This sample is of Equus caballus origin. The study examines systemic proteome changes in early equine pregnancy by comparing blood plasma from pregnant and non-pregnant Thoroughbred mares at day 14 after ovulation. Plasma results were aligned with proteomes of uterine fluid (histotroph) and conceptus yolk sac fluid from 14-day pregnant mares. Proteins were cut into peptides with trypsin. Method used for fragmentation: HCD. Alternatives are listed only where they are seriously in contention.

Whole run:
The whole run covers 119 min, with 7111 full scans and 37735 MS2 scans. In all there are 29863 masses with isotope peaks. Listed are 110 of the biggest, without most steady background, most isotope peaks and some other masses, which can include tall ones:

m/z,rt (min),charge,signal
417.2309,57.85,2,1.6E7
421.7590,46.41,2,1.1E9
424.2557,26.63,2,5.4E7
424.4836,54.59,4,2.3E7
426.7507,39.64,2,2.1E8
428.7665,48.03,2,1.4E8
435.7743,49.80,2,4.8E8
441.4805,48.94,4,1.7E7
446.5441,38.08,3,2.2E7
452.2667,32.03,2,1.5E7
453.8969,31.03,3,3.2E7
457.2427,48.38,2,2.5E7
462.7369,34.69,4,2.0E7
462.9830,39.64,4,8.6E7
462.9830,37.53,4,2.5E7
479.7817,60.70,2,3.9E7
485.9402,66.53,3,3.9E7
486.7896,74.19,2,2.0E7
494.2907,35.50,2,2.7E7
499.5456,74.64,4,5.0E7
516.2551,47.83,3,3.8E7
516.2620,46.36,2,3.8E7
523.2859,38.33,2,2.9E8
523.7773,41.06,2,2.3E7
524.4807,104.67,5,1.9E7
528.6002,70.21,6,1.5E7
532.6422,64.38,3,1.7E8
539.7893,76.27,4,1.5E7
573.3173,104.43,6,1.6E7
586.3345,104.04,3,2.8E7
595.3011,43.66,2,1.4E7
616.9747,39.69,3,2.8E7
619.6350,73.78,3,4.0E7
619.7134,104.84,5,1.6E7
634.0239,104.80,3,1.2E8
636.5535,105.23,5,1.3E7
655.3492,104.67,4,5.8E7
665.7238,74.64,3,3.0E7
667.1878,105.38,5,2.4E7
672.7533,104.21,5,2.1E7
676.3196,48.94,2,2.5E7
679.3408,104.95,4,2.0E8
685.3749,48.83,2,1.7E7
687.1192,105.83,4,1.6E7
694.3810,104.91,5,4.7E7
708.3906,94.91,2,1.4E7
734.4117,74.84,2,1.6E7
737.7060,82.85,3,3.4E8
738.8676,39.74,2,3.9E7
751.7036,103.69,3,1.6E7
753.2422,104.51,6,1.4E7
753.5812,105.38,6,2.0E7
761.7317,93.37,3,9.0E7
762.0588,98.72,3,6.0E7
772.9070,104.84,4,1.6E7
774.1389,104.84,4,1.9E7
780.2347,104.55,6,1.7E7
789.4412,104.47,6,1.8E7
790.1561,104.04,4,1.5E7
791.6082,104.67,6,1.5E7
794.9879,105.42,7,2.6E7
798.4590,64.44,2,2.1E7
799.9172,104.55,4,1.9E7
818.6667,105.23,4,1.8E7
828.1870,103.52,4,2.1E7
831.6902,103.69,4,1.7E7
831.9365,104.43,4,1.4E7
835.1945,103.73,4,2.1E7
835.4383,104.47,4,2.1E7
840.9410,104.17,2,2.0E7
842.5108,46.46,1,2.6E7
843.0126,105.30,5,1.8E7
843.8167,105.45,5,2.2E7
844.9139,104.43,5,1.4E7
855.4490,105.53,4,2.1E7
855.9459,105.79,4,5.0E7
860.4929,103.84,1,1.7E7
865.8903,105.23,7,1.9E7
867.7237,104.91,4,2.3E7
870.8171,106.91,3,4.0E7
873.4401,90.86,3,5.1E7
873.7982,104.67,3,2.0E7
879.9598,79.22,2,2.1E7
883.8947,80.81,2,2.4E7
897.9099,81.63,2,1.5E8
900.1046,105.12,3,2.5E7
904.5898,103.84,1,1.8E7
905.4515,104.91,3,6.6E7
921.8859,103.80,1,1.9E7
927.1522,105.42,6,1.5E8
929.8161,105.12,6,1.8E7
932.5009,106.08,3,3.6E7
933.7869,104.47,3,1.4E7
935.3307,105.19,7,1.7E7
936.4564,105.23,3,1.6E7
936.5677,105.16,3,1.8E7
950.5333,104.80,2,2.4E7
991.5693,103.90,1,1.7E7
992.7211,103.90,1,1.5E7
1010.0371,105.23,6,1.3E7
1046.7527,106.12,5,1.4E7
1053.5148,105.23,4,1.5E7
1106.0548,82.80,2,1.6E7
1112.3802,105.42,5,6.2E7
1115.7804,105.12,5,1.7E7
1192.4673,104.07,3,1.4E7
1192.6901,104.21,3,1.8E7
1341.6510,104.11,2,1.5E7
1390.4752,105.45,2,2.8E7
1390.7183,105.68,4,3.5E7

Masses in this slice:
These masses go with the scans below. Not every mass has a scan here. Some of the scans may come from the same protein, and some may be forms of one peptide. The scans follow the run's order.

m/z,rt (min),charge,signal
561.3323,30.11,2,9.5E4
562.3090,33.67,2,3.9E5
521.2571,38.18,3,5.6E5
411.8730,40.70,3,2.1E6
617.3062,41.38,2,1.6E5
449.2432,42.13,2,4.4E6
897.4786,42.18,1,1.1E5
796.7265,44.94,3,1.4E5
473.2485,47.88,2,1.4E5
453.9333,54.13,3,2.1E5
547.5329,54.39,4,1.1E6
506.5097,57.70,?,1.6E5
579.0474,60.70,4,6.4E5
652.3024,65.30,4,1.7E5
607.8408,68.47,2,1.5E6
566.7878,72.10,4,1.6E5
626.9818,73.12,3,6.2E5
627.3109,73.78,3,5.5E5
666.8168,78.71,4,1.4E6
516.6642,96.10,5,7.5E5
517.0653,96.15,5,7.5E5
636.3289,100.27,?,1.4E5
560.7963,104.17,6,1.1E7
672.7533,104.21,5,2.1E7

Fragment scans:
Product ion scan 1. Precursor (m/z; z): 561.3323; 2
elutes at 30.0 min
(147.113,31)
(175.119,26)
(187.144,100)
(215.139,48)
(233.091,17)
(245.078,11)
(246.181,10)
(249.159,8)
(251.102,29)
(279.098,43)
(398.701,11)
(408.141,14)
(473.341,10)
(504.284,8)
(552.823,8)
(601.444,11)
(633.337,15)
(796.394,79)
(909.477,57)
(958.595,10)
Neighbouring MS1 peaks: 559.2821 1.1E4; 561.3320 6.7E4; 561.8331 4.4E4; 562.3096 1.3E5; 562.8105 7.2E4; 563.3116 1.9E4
Peak annotations: y1 +K at 147.113, y2 +V at 246.181, y4 +KV at 473.341, y5 +K at 601.444, y8 +DEI at 958.595, b2 +YD at 279.098, b3 +E at 408.141, a2 at 251.102, parent-NH3++ at 552.823
Leading candidate: YDEIKKVVK
Assignment confidence: 0.99
Other candidates: none close

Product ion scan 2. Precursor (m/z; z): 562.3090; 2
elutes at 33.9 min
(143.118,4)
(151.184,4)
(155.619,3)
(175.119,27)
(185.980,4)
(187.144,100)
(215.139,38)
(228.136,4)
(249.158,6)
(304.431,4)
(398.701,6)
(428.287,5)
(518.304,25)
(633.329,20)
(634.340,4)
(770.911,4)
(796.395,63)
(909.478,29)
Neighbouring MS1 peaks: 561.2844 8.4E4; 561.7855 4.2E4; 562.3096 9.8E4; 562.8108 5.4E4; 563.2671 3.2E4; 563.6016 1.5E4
Peak annotations: y1 +R at 175.119, y4 +TNK at 518.304, y5 +D at 633.329, y6 +Y at 796.395, y6++ at 398.701, y7 +I at 909.478, b2 +TL at 215.139, a2 at 187.144
Leading candidate: TLIYDTNKR
Assignment confidence: 0.98
Other candidates: none close

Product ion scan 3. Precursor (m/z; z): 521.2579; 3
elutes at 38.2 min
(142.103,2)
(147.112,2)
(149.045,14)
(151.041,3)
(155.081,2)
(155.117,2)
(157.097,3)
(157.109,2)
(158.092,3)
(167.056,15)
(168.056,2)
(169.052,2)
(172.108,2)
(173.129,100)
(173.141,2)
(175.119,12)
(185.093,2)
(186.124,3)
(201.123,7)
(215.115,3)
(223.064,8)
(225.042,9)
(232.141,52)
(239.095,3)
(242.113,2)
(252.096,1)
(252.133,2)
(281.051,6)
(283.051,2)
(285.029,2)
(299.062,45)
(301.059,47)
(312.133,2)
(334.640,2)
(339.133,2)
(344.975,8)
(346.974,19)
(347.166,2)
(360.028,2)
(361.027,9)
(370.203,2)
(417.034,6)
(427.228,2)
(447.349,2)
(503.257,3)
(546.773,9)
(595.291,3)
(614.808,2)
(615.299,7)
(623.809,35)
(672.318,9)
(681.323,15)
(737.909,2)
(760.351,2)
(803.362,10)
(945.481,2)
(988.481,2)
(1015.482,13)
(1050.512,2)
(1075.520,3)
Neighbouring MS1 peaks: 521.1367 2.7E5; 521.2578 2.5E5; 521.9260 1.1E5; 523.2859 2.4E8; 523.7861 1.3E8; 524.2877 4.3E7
Peak annotations: y1 +R at 175.119, y2 +G at 232.141, y3 +D at 347.166, y8++ at 503.257, y9++ +S at 546.773, y11++ +GP at 623.809, y12++ +D at 681.323, b2 +TV at 201.123, y1-H2O at 157.109, y1-NH3 at 158.092, y2-NH3 at 215.115, y5-NH3 at 672.318, y6-NH3 at 803.362, y8-NH3 at 988.481, y9-NH3 at 1075.520, y11-H2O++ at 614.808, y11-NH3++ at 615.299, a2 at 173.129, int(GP) at 155.081, int(PS-CO) at 157.097, int(PS) at 185.093, int(GK) at 186.124, int(GPS) at 242.113
Leading candidate: TVDGPSGKMWRDGR
Assignment confidence: 0.99
Other candidates: none close

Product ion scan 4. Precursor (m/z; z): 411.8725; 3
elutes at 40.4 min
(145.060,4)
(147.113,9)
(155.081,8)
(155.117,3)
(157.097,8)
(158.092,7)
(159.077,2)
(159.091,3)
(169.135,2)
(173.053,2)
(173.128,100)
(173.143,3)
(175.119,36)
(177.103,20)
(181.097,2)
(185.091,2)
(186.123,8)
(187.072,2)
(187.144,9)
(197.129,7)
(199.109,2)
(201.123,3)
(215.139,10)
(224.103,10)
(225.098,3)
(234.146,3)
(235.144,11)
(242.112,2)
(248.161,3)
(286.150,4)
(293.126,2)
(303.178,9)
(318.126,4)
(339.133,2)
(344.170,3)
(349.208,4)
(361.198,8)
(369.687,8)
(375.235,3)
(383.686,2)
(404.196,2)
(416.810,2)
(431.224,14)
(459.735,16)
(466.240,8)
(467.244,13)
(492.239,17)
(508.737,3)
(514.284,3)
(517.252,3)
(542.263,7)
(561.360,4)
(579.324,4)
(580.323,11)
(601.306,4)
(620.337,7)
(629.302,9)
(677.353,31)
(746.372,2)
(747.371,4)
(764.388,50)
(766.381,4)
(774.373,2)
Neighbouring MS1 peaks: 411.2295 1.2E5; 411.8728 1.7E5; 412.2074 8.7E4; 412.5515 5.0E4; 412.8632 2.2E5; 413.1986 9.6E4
Relative to scan 3, the neutral mass is about 328.16 Da lighter. The peaks in common include scan 3's b2 and y1. Moved by the same mass, divided by the ion's charge: that scan's y11++ to 459.735 (y8++ here), y12++ to 517.252 (y9++ here).
Peak annotations: y1 +R at 175.119, y2 +W at 361.198, y3 +M at 492.239, y4 +K at 620.337, y5 +G at 677.353, y6 +S at 764.388, y7++ +P at 431.224, y8++ +G at 459.735, y9++ +D at 517.252, b2 +TV at 201.123, y1-NH3 at 158.092, y2-NH3 at 344.170, y6-H2O at 746.372, y9-NH3++ at 508.737, a2 at 173.128, int(SG) at 145.060, int(GP) at 155.081, int(PS-CO) at 157.097, int(PS) at 185.091, int(GK) at 186.123, int(GPS-H2O) at 224.103, int(GPS) at 242.112, int(MW) at 318.126, int(SGKM) at 404.196, imm W at 159.091
Leading candidate: TVDGPSGKMWR
Assignment confidence: 0.99
Other candidates: none close

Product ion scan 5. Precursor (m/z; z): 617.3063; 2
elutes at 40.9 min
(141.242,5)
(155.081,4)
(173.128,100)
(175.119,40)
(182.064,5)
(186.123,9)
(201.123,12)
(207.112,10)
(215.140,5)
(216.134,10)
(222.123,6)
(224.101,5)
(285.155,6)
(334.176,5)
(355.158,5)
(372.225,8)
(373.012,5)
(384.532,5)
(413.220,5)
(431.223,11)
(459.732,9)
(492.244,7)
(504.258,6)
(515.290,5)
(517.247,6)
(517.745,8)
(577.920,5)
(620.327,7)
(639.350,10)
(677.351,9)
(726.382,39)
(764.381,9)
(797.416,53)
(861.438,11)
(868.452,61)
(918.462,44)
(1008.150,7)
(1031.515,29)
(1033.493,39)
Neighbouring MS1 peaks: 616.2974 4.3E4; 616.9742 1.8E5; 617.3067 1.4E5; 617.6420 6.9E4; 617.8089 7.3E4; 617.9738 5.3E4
Same neutral mass as scan 4, in a different charge state. The peaks in common include scan 4's y1, y3, y4, y5, y6, y7++, y8++ and y9++.
Peak annotations: y1 +R at 175.119, y3 +MW at 492.244, y4 +K at 620.327, y5 +G at 677.351, y6 +S at 764.381, y7 +P at 861.438, y7++ at 431.223, y8 +G at 918.462, y8++ at 459.732, y9 +D at 1033.493, y9++ at 517.247, b2 +TV at 201.123, b4-H2O at 355.158, a2 at 173.128, int(GP) at 155.081, int(GK) at 186.123, y9++ M+1 at 517.745
Leading candidate: TVDGPSGKMWR
Assignment confidence: 0.99
Other candidates: none close

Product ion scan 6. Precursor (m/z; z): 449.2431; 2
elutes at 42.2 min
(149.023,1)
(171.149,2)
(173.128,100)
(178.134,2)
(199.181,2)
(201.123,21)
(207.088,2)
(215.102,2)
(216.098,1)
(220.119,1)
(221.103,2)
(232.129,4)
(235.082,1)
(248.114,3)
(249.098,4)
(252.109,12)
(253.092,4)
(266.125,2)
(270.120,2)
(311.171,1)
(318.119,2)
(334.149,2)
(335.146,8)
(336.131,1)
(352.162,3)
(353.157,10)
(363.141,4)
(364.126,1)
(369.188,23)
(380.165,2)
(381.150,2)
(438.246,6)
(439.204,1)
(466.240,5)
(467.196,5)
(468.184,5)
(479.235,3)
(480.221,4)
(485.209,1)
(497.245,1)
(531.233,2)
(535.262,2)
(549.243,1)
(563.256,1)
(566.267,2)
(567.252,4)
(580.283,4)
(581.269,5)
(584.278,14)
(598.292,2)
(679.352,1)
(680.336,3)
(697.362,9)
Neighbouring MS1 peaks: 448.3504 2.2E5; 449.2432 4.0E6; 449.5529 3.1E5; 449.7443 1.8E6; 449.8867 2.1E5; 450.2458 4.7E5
Peak annotations: y2 +NV at 232.129, y3 +H at 369.188, y4 +Q at 497.245, y5 +S at 584.278, y6 +I at 697.362, b2 +SL at 201.123, y2-NH3 at 215.102, y3-NH3 at 352.162, y4-H2O at 479.235, y4-NH3 at 480.221, y5-H2O at 566.267, y5-NH3 at 567.252, y6-H2O at 679.352, y6-NH3 at 680.336, a2 at 173.128, int(SQ) at 216.098, int(HN) at 252.109, int(QH) at 266.125, int(SQH-H2O) at 335.146, int(SQH) at 353.157, int(QHN) at 380.165, int(ISQH) at 466.240, int(SQHN) at 467.196
Leading candidate: SLISQHNV
Assignment confidence: 0.99
Other candidates: none close

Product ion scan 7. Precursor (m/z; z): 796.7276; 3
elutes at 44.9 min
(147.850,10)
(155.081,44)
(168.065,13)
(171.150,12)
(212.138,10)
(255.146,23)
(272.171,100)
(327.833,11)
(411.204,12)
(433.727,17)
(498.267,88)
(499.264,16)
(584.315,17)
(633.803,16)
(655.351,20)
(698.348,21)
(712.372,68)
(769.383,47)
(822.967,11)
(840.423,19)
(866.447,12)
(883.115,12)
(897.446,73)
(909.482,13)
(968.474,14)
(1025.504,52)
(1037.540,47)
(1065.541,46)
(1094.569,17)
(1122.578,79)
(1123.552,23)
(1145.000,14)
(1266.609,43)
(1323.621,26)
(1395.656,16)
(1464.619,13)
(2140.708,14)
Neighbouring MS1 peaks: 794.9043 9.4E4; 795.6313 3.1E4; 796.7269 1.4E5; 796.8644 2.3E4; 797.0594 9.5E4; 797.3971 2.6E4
Peak annotations: y2 +PR at 272.171, y4 +PE at 498.267, y6 +AE at 698.348, y7 +A at 769.383, y8 +A at 840.423, y9 +G at 897.446, y10 +A at 968.474, y11 +G at 1025.504, y14 +PGS at 1266.609, y14++ at 633.803, y15 +G at 1323.621, b6 at 584.315, b7 +A at 655.351, b8 +G at 712.372, b10 +PG at 866.447, b10++ at 433.727, b13 +AGA at 1065.541, b14 +G at 1122.578, y2-NH3 at 255.146, a14 at 1094.569, int(GP) at 155.081
Leading candidate: LRGDAAAGPGAGAGPGSGAGAAAEPEPR
Assignment confidence: 0.99
Other candidates: none close

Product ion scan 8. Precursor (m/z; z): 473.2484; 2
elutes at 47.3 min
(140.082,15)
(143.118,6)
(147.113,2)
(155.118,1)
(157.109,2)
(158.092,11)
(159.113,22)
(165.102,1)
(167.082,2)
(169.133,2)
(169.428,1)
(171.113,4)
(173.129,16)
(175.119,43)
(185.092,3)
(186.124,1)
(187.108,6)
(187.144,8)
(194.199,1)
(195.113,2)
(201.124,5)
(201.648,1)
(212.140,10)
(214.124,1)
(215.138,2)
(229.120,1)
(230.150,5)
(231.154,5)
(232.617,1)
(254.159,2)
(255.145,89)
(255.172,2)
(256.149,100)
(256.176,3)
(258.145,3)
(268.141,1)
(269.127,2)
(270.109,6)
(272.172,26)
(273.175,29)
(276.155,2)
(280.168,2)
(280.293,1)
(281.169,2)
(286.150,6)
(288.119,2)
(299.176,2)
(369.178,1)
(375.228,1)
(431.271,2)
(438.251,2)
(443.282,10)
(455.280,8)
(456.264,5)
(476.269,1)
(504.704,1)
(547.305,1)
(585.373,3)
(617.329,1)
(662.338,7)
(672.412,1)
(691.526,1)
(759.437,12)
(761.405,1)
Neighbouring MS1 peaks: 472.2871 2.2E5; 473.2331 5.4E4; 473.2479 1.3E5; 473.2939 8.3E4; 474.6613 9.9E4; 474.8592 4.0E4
Peak annotations: y1 +K at 147.113, y2 +E at 276.155, y3 +V at 375.228, y4 +T at 476.269, y5 +A at 547.305, y6 +D at 662.338, y7 +V at 761.405, b2 +(ac)-AA at 185.092, y2-H2O at 258.145, b2-H2O at 167.082
Leading candidate: (ac)-AAVDATVEK
Assignment confidence: 0.90
Other candidates: none close

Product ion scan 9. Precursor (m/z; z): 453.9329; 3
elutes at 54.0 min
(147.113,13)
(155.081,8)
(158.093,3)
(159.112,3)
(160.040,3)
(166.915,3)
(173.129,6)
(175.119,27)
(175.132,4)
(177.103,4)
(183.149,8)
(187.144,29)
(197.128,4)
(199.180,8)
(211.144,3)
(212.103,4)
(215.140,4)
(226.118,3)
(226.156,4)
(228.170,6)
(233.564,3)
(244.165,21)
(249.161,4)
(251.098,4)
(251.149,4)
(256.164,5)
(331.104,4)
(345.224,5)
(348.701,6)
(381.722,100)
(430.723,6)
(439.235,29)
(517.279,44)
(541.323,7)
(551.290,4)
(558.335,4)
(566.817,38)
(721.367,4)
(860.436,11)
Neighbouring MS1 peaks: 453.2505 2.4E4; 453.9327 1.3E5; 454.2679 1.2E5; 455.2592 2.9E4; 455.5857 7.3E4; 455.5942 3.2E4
Peak annotations: y1 +R at 175.119, y3 +IG at 345.224, y7++ at 381.722, y8++ +N(deam) at 439.235, y10++ +GV at 517.279, y11++ +V at 566.817, b2 +VK at 228.170, y1-NH3 at 158.093, y5-NH3 at 541.323, y8-NH3 at 860.436, y8-NH3++ at 430.723, b2-NH3 at 211.144, int(VGV) at 256.164
Leading candidate: VKVGVN(deam)GFGRIGR
Assignment confidence: 0.99
Other candidates: none close

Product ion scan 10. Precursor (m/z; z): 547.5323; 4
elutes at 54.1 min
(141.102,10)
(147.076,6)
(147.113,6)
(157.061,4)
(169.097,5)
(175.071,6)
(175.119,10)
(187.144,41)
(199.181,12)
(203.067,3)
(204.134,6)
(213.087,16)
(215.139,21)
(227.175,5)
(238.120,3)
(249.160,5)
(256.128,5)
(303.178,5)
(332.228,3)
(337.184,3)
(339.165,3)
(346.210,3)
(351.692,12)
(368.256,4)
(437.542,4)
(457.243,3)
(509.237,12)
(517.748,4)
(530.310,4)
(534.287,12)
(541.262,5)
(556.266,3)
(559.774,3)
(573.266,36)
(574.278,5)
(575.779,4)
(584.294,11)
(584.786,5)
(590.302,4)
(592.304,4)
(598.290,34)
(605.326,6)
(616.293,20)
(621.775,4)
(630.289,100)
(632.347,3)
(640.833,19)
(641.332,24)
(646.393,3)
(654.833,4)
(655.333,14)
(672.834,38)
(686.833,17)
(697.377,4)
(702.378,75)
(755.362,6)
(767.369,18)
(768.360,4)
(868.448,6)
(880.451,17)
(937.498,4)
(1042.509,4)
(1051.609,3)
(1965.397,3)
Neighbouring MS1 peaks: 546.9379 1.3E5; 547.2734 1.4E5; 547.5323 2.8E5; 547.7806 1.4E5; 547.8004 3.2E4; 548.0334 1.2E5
Peak annotations: y1 +K at 147.113, y4 +GAA at 346.210, y6 +ST at 534.287, y7 +A at 605.326, y8 +P at 702.378, y8++ at 351.692, b9++ at 509.237, b10++ +Q at 573.266, b11++ +N at 630.289, b12++ +I at 686.833, b11-NH3++ at 621.775, int(PAS-H2O) at 238.120, int(PAS) at 256.128
Leading candidate: M(ox)WRDGRGAAQNIIPASTGAAK
Assignment confidence: 0.90
Other candidates: none close

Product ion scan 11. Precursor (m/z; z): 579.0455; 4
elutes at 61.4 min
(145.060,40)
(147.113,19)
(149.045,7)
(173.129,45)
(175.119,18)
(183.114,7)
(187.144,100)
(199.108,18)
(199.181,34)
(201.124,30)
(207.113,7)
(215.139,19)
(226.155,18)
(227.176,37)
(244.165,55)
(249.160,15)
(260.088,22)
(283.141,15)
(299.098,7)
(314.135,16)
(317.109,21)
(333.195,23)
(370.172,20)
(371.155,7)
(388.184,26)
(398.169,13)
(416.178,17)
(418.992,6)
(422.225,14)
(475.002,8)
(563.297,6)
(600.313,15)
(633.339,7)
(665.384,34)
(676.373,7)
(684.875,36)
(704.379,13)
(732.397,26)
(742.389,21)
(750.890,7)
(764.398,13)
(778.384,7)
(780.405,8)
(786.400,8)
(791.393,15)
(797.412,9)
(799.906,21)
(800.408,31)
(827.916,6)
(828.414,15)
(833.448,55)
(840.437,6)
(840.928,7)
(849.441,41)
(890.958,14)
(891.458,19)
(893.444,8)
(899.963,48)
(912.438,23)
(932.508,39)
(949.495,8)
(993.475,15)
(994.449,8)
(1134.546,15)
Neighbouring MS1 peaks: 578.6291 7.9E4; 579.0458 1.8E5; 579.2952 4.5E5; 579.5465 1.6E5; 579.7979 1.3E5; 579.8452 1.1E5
Peak annotations: y1 +K at 147.113, y2 +P at 244.165, y6 at 665.384, y6++ at 333.195, y7 +N(deam) at 780.405, y12++ at 684.875, y13++ +D at 742.389, y14++ +D at 799.906, y15++ +V at 849.441, y16++ +T at 899.963, y16+++ at 600.313, y17++ +V at 949.495, y17+++ at 633.339, b2 +SG at 145.060, b3 +D at 260.088, b4 +G at 317.109, b5 +V at 416.178, y2-H2O at 226.155, y12-NH3++ at 676.373, y14-NH3++ at 791.393, y15-H2O++ at 840.437, y15-NH3++ at 840.928, y16-H2O++ at 890.958, y16-NH3++ at 891.458, b4-H2O at 299.098, b5-H2O at 398.169, a5 at 388.184, int(VT-CO) at 173.129, int(VT-H2O) at 183.114, int(VT) at 201.124, int(GRAH) at 422.225, y14++ M+1 at 800.408
Leading candidate: SGDGVVTVDDLRGVYN(deam)GRAHPK
Assignment confidence: 0.99
Other candidates: none close

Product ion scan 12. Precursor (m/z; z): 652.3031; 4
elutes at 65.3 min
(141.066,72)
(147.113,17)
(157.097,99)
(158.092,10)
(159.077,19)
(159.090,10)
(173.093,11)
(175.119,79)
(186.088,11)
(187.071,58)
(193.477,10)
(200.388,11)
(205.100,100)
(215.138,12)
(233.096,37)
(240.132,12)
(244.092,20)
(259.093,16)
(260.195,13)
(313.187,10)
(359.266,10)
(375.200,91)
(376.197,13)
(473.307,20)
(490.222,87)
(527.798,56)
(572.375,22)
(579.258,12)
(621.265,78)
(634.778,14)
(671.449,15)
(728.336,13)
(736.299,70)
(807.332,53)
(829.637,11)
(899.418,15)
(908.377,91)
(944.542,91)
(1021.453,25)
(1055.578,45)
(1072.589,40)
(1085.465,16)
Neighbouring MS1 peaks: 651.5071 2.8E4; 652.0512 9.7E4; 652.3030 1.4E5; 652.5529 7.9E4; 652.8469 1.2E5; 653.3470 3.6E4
Peak annotations: y1 +R at 175.119, y3 +AE at 375.200, y4 +D at 490.222, y5 +M at 621.265, y6 +D at 736.299, y7 +A at 807.332, y8 +T at 908.377, y9 +L at 1021.453, b2 +AD at 187.071, b7 at 728.336, b10 +PEM at 1085.465, y1-NH3 at 158.092, a2 at 159.077, int(TA) at 173.093, int(QG) at 186.088, int(LT) at 215.138, int(DQ) at 244.092, int(EE) at 259.093
Leading candidate: ADQGAERPEMKEEILTADMDAER isolated at M+1
Assignment confidence: 0.99
Other candidates: none close

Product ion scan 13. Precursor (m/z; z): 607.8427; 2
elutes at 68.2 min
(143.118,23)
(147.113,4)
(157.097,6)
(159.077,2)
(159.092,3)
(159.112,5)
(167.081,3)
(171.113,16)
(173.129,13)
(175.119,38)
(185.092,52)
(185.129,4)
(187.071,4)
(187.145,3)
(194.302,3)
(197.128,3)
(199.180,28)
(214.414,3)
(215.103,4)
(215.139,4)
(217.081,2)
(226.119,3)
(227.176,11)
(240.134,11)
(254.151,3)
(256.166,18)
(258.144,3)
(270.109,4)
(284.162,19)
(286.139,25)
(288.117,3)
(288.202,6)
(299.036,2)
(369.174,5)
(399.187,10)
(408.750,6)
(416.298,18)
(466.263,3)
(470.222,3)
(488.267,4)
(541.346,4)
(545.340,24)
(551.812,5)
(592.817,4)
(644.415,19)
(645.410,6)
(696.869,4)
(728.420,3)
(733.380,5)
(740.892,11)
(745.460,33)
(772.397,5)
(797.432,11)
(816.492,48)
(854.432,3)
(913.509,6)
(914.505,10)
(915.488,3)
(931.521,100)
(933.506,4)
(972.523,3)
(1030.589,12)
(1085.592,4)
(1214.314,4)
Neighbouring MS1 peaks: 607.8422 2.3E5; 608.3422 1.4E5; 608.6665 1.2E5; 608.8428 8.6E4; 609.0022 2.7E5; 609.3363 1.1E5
Compared with scan 8, this peptide measures about 269.19 Da heavier. Shared peaks include scan 8's b2. Moved by the same mass: that scan's y1 to 416.298 (y3 here), y2 to 545.340 (y4 here), y3 to 644.415 (y5 here), y4 to 745.460 (y6 here), y5 to 816.492 (y7 here).
Peak annotations: y1 +R at 175.119, y2 +L at 288.202, y3 +K at 416.298, y4 +E at 545.340, y5 +V at 644.415, y6 +T at 745.460, y7 +A at 816.492, y7++ at 408.750, y8 +D at 931.521, y8++ at 466.263, y9 +V at 1030.589, b2 +(ac)-AA at 185.092, b3 +V at 284.162, b4 +D at 399.187, b5 +A at 470.222, y8-H2O at 913.509, b2-H2O at 167.081, a2 at 157.097, a3 at 256.166, int(AV-CO) at 143.118, int(DA-CO) at 159.077, int(AV) at 171.113, int(DA) at 187.071, int(VD) at 215.103, int(EK-H2O) at 240.134, int(EK) at 258.144, int(DAT-H2O) at 270.109, int(AVD) at 286.139, int(DAT) at 288.117
Leading candidate: (ac)-AAVDATVEKLR
Assignment confidence: 0.99
Other candidates: none close

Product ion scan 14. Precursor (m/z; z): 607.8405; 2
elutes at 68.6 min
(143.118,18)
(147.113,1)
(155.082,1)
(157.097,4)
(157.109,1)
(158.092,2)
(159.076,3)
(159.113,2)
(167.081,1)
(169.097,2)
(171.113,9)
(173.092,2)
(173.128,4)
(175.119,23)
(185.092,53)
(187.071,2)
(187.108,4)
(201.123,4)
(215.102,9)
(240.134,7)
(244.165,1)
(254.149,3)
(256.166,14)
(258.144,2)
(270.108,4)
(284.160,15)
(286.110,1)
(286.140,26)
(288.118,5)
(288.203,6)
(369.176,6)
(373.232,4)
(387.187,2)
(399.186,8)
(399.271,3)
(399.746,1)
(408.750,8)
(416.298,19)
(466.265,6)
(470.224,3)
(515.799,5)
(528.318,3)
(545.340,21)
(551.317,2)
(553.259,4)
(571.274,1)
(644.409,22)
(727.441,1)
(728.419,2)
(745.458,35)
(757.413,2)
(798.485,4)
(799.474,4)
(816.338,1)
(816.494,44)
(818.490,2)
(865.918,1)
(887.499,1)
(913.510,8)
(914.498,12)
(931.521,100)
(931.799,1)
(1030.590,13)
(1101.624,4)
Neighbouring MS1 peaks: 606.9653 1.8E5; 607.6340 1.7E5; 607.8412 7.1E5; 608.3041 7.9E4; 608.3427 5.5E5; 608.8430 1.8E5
Same precursor as scan 13 and at about the same time. Recurring here: that scan's y4, y5, y6, y7, y7++, y8, y8++ and y9.
Peak annotations: y1 +R at 175.119, y2 +L at 288.203, y3 +K at 416.298, y4 +E at 545.340, y5 +V at 644.409, y6 +T at 745.458, y6++ at 373.232, y7 +A at 816.494, y7++ at 408.750, y8 +D at 931.521, y8++ at 466.265, y9 +V at 1030.590, y9++ at 515.799, y10 +A at 1101.624, y10++ at 551.317, b2 +(ac)-AA at 185.092, b3 +V at 284.160, b4 +D at 399.186, b5 +A at 470.224, b6 +T at 571.274, y1-H2O at 157.109, y1-NH3 at 158.092, y3-NH3 at 399.271, y4-NH3 at 528.318, y6-H2O at 727.441, y7-H2O at 798.485, y7-NH3 at 799.474, y7-H2O++ at 399.746, y8-H2O at 913.510, y8-NH3 at 914.498, b2-H2O at 167.081, b6-H2O at 553.259, a2 at 157.097, a3 at 256.166, int(AV-CO) at 143.118, int(AT-H2O) at 155.082, int(DA-CO) at 159.076, int(AV) at 171.113, int(AT) at 173.092, int(TV-CO) at 173.128, int(DA) at 187.071, int(VD-CO) at 187.108, int(TV) at 201.123, int(VD) at 215.102, int(EK-H2O) at 240.134, int(EK) at 258.144, int(DAT-H2O) at 270.108, int(AVD) at 286.140, int(DAT) at 288.118, int(VDAT) at 387.187
Leading candidate: (ac)-AAVDATVEKLR
Assignment confidence: 0.99
Other candidates: none close

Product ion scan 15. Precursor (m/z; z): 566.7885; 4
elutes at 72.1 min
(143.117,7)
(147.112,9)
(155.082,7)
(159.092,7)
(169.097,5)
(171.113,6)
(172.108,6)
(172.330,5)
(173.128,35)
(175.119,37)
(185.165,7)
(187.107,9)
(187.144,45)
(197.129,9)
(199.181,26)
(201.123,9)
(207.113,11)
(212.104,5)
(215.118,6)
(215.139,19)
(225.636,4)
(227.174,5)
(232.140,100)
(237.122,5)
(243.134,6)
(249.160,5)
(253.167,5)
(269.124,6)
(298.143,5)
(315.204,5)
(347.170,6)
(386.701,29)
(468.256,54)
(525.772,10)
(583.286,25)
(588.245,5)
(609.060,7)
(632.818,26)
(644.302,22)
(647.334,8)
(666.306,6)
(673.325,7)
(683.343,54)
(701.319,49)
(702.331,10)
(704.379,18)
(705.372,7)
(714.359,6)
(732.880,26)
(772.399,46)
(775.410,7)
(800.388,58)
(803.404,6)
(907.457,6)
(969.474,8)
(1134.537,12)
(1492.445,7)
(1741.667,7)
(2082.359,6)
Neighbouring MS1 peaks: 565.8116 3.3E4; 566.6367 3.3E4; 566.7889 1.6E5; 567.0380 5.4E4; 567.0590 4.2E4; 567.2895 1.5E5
Peak annotations: y1 +R at 175.119, y2 +G at 232.140, y3 +N(deam) at 347.170, y8++ at 468.256, y9++ +D at 525.772, y10++ +D at 583.286, y11++ +V at 632.818, y12++ +T at 683.343, y13++ +V at 732.880, b6 at 644.302, b7 +G at 701.319, b8 +V at 800.388, y2-NH3 at 215.118, a2 at 201.123, a7 at 673.325, a8 at 772.399
Leading candidate: LDRSGDGVVTVDDLRGVYN(deam)GR
Assignment confidence: 0.99
Other candidates: none close

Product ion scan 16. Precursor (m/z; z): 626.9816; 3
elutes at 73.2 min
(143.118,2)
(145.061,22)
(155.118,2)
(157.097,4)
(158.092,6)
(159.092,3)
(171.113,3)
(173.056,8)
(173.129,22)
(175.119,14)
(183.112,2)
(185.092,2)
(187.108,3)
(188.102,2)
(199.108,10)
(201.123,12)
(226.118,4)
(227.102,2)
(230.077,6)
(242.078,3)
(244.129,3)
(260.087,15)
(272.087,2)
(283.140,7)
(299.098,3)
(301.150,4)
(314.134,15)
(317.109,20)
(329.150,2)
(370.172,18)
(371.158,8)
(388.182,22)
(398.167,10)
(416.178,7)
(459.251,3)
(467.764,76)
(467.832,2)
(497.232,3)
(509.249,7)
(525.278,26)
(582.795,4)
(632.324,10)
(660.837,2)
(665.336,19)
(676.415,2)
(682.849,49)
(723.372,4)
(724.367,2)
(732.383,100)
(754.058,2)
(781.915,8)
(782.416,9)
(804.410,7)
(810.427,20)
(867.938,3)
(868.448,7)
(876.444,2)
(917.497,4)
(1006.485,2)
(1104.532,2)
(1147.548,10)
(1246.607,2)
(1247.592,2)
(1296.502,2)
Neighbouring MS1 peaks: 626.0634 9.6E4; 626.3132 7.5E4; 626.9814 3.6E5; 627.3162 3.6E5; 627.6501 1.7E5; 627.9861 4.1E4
Compared with scan 11, this peptide measures about 434.23 Da lighter. The peaks in common include scan 11's b2, b3, b4 and b5. Moved by the same mass, divided by the ion's charge: that scan's y12++ to 467.764 (y8++ here), y13++ to 525.278 (y9++ here), y14++ to 582.795 (y10++ here), y15++ to 632.324 (y11++ here), y16++ to 682.849 (y12++ here).
Peak annotations: y1 +R at 175.119, y4 +YNG at 509.249, y6 +GV at 665.336, y8++ +LR at 467.764, y9++ +D at 525.278, y10++ +D at 582.795, y11++ +V at 632.324, y12++ +T at 682.849, y13++ +V at 732.383, y14++ +V at 781.915, y15++ +G at 810.427, y16++ +D at 867.938, b2 +SG at 145.061, b3 +D at 260.087, b4 +G at 317.109, b5 +V at 416.178, y1-NH3 at 158.092, y7-NH3 at 804.410, y8-NH3 at 917.497, y8-NH3++ at 459.251, y10-NH3 at 1147.548, y11-NH3 at 1246.607, y13-H2O++ at 723.372, b3-H2O at 242.078, b4-H2O at 299.098, b5-H2O at 398.167, b6-H2O at 497.232, a5 at 388.182, int(GV) at 157.097, int(GD) at 173.056, int(VT-CO) at 173.129, int(VT-H2O) at 183.112, int(VT) at 201.123, int(GDG) at 230.077, y14++ M+1 at 782.416
Leading candidate: SGDGVVTVDDLRGVYNGR
Assignment confidence: 0.99
Other candidates: none close

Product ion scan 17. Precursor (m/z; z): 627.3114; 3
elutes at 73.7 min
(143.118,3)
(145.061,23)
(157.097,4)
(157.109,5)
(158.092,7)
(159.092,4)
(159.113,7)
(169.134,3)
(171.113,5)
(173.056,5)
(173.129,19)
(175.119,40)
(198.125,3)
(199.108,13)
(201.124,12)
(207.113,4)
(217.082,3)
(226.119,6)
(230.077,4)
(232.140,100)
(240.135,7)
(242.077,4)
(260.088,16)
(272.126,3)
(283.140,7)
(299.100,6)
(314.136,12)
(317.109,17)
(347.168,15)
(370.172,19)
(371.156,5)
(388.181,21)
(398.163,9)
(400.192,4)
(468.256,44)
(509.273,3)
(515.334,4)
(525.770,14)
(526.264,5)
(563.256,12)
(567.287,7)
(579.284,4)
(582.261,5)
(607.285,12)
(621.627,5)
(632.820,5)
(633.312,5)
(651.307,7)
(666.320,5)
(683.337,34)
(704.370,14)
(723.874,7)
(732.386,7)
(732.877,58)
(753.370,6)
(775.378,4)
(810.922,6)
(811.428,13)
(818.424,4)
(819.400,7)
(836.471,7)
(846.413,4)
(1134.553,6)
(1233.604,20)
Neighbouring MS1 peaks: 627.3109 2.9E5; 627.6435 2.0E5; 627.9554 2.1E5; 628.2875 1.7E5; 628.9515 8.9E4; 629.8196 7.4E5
Compared with scan 16, the neutral mass is about 0.99 Da heavier. Shared peaks include scan 16's b2, b3, b4 and y1. Moved by the same mass, divided by the ion's charge: scan 16's y6 to 666.320, y8++ to 468.256, y9++ to 525.770, y11++ to 632.820, y12++ to 683.337.
Peak annotations: y1 +R at 175.119, y2 +G at 232.140, y3 +N(deam) at 347.168, y6 +GVY at 666.320, y8++ +LR at 468.256, y9++ +D at 525.770, y11++ +VD at 632.820, y12++ +T at 683.337, y13++ +V at 732.877, y15++ +GV at 810.922, b2 +SG at 145.061, b3 +D at 260.088, b4 +G at 317.109, y1-H2O at 157.109, y1-NH3 at 158.092, y13-H2O++ at 723.874, b3-H2O at 242.077, b4-H2O at 299.100, b5-H2O at 398.163, int(GV) at 157.097, int(GD) at 173.056, int(VT-CO) at 173.129, int(VT) at 201.124, int(GDG) at 230.077, int(DGV) at 272.126
Leading candidate: SGDGVVTVDDLRGVYN(deam)GR
Assignment confidence: 0.99
Other candidates: none close

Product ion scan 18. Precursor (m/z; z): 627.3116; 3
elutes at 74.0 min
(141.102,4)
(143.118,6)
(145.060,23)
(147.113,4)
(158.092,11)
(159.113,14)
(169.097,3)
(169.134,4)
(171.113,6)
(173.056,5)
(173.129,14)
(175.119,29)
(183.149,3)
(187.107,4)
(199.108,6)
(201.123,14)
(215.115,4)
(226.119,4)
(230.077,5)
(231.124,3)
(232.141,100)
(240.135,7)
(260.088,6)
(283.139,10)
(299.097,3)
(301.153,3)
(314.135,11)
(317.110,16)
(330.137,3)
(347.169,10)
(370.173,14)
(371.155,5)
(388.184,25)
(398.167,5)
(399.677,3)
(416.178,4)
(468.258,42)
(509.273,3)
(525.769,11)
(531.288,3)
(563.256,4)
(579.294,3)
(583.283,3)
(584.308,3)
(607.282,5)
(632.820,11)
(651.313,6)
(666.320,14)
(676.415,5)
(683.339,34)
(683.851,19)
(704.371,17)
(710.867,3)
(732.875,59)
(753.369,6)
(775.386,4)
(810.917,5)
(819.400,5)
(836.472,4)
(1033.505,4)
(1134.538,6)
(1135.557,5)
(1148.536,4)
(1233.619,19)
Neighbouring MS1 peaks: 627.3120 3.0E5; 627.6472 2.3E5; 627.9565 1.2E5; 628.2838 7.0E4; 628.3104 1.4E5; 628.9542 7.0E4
Same precursor as scan 17 and at about the same time. Recurring here: that scan's y3, y6, y8++, y9++, y11++, y12++, y13++ and y15++.
Peak annotations: y1 +R at 175.119, y2 +G at 232.141, y3 +N(deam) at 347.169, y6 +GVY at 666.320, y8++ +LR at 468.258, y9++ +D at 525.769, y10++ +D at 583.283, y11++ +V at 632.820, y12++ +T at 683.339, y13++ +V at 732.875, y15++ +GV at 810.917, y16+++ +D at 579.294, b2 +SG at 145.060, b3 +D at 260.088, b4 +G at 317.110, b5 +V at 416.178, y1-NH3 at 158.092, y2-NH3 at 215.115, y3-NH3 at 330.137, y9-NH3 at 1033.505, y10-NH3 at 1148.536, b4-H2O at 299.097, b5-H2O at 398.167, a5 at 388.184, int(GD) at 173.056, int(VT-CO) at 173.129, int(VT) at 201.123, int(GDG) at 230.077
Leading candidate: SGDGVVTVDDLRGVYN(deam)GR
Assignment confidence: 0.99
Other candidates: none close

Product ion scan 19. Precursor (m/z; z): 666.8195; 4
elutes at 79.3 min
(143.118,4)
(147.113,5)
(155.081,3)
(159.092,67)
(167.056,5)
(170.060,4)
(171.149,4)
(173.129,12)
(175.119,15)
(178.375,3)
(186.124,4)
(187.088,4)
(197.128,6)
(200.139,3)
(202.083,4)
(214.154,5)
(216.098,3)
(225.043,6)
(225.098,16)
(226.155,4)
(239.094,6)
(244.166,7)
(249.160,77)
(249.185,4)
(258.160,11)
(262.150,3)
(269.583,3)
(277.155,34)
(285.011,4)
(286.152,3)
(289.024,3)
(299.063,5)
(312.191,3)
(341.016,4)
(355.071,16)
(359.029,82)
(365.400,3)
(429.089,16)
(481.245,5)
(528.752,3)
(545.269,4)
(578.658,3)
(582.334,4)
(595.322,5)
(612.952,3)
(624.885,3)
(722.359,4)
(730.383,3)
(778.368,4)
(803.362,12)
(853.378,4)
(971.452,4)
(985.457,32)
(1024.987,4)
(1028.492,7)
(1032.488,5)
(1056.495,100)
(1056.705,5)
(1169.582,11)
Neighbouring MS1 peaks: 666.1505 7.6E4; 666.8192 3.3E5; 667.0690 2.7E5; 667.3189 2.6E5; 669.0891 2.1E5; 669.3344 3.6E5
Peak annotations: no ion series assigned
Leading candidate: not identified

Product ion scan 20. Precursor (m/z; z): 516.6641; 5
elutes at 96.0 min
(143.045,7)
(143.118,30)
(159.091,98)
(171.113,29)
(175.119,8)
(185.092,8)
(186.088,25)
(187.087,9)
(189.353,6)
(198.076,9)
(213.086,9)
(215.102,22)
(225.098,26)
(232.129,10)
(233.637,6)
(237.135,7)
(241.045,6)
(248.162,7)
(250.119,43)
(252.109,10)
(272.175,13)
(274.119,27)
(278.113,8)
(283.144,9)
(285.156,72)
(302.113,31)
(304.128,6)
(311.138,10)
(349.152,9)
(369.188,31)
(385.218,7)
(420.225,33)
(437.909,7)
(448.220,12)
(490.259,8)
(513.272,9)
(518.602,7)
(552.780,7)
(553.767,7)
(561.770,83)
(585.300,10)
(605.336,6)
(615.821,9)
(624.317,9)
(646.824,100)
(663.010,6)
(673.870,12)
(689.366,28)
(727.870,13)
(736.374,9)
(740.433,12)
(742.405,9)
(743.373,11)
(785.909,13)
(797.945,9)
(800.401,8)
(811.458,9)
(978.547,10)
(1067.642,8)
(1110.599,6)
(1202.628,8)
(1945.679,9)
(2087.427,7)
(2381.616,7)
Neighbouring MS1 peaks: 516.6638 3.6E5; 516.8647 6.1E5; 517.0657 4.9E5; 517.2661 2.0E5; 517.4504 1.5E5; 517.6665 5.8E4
Peak annotations: y2 +NV at 232.129, y3 +H at 369.188, y10 at 1110.599, y11++ +V at 605.336, y12++ +H at 673.870, y13++ +H at 742.405, y14++ +S at 785.909, b2 +VA at 171.113, b3 +N at 285.156, b4 +Y at 448.220, y2-NH3 at 215.102, a2 at 143.118, a4 at 420.225, int(ANY) at 349.152, imm W at 159.091
Leading candidate: VANYFDWISHHVGRSLISQHNV
Assignment confidence: 0.90
Other candidates: none close

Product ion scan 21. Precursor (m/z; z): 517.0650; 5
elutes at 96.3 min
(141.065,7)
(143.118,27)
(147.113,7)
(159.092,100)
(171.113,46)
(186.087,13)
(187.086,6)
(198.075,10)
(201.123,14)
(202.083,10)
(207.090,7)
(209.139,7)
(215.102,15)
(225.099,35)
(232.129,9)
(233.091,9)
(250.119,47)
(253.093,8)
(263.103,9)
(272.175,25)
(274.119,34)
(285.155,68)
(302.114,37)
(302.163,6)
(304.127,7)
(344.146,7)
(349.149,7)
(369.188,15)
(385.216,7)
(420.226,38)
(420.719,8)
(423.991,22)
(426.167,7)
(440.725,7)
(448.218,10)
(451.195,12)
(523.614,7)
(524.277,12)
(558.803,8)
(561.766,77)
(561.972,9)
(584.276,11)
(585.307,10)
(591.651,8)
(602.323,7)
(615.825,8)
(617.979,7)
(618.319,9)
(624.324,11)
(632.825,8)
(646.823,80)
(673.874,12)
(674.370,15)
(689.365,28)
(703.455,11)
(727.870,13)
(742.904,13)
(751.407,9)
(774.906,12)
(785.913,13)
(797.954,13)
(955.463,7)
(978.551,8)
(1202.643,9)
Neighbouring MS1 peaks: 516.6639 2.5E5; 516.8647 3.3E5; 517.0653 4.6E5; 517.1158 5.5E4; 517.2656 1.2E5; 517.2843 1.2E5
Peak annotations: y2 +NV at 232.129, y3 +H at 369.188, y5 +SQ at 584.276, y12++ at 673.874, y14++ +SH at 785.913, y14+++ at 524.277, y15+++ +I at 561.972, b2 +VA at 171.113, b3 +N at 285.155, b4 +Y at 448.218, y2-NH3 at 215.102, y8-NH3++ at 440.725, a2 at 143.118, a4 at 420.226, int(ANY) at 349.149, int(YFD) at 426.167, imm W at 159.092, y12++ M+1 at 674.370
Leading candidate: VANYFDWISHHVGRSLISQHNV isolated at M+2
Assignment confidence: 0.90
Other candidates: none close

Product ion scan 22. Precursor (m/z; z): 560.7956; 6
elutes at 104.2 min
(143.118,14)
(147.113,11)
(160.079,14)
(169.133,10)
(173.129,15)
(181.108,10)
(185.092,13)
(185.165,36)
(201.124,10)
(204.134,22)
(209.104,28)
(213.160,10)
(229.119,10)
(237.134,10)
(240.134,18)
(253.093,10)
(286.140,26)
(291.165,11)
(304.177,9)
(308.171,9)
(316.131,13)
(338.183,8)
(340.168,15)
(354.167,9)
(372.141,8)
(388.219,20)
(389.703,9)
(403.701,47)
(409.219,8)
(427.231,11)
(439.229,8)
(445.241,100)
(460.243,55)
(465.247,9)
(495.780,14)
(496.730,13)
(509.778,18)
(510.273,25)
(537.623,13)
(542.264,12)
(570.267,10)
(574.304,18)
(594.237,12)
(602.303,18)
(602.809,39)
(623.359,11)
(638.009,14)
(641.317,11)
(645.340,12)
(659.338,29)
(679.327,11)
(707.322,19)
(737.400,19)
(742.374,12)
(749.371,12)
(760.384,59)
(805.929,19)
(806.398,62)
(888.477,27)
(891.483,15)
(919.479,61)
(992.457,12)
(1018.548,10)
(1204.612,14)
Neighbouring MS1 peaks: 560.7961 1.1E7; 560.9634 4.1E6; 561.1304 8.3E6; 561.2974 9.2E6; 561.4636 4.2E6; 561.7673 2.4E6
Peak annotations: y1 +K at 147.113, y2 +G at 204.134, y3 +S at 291.165, y4 +P at 388.219, y5 +G at 445.241, y7 +VD at 659.338, y8 +T at 760.384, y9 +K at 888.477, y13++ at 645.340, y15++ +AI at 737.400, y16++ +H at 805.929, y16+++ at 537.623, y19+++ +TTV at 638.009, b2 +VI at 213.160, b4 +HD at 465.247, b5 +H at 602.303, b6 +F at 749.371, b7 +G at 806.398, b7++ at 403.701, b8 +I at 919.479, b8++ at 460.243, b9 +V at 1018.548, b9++ at 509.778, b10++ +E at 574.304, b11 +G at 1204.612, b11++ at 602.809, y5-H2O at 427.231, y8-H2O at 742.374, a2 at 185.165, a8 at 891.483, int(TV-CO) at 173.129, int(HA-CO) at 181.108, int(PS) at 185.092, int(TV) at 201.124, int(HA) at 209.104, int(VE) at 229.119, int(VH) at 237.134, int(HD) at 253.093, int(VEG) at 286.140, int(VHA) at 308.171, int(TVH) at 338.183, int(TVHA) at 409.219, int(TTVH) at 439.229
Leading candidate: VIHDHFGIVEGLMTTVHAITATQKTVDGPSGK
Assignment confidence: 0.99
Other candidates: none close

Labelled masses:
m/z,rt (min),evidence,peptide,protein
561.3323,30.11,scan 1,YDEIKKVVK,GAPDH
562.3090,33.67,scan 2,TLIYDTNKR,IGL
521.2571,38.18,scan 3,TVDGPSGKMWRDGR,GAPDH
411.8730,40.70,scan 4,TVDGPSGKMWR,GAPDH
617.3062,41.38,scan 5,TVDGPSGKMWR,GAPDH
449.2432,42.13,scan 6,SLISQHNV,CFI
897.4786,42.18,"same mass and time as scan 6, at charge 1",SLISQHNV,CFI
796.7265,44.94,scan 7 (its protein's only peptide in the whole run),LRGDAAAGPGAGAGPGSGAGAAAEPEPR,NXN (rests on one peptide)
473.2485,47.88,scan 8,(ac)-AAVDATVEK,EF-hand domain-containing protein (A0A9L0RYF4)
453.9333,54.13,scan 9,VKVGVN(deam)GFGRIGR,GAPDH
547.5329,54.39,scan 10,M(ox)WRDGRGAAQNIIPASTGAAK,GAPDH
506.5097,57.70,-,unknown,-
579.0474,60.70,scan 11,SGDGVVTVDDLRGVYN(deam)GRAHPK,EF-hand domain-containing protein (A0A9L0RYF4)
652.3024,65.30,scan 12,ADQGAERPEMKEEILTADMDAER isolated at M+1,CFI
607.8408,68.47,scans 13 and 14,(ac)-AAVDATVEKLR,EF-hand domain-containing protein (A0A9L0RYF4)
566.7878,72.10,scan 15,LDRSGDGVVTVDDLRGVYN(deam)GR,EF-hand domain-containing protein (A0A9L0RYF4)
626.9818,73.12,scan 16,SGDGVVTVDDLRGVYNGR,EF-hand domain-containing protein (A0A9L0RYF4)
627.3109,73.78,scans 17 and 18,SGDGVVTVDDLRGVYN(deam)GR,EF-hand domain-containing protein (A0A9L0RYF4)
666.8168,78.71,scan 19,unknown,-
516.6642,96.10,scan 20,VANYFDWISHHVGRSLISQHNV,CFI
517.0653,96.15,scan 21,VANYFDWISHHVGRSLISQHNV isolated at M+2,CFI
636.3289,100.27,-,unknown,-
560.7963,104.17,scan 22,VIHDHFGIVEGLMTTVHAITATQKTVDGPSGK,GAPDH
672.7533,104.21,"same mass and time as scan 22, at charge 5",VIHDHFGIVEGLMTTVHAITATQKTVDGPSGK,GAPDH

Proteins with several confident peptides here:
- Scans 1, 3, 4, 5, 9, 10 and 22: 6 peptides of Glyceraldehyde-3-phosphate dehydrogenase (GAPDH, A0A9L0SCR2). These scans cover residues 16-28, 175-227 and 267-275 of its 347 residues.
- Scans 6, 12, 20 and 21: 3 peptides of Complement factor I (CFI, A0A9L0RE17). These scans cover residues 381-403 and 650-671 of its 671 residues.
- Scans 8, 11, 13, 14, 15, 16, 17 and 18: 5 peptides of EF-hand domain-containing protein (A0A9L0RYF4). These scans cover residues 2-12 and 105-129 of its 211 residues.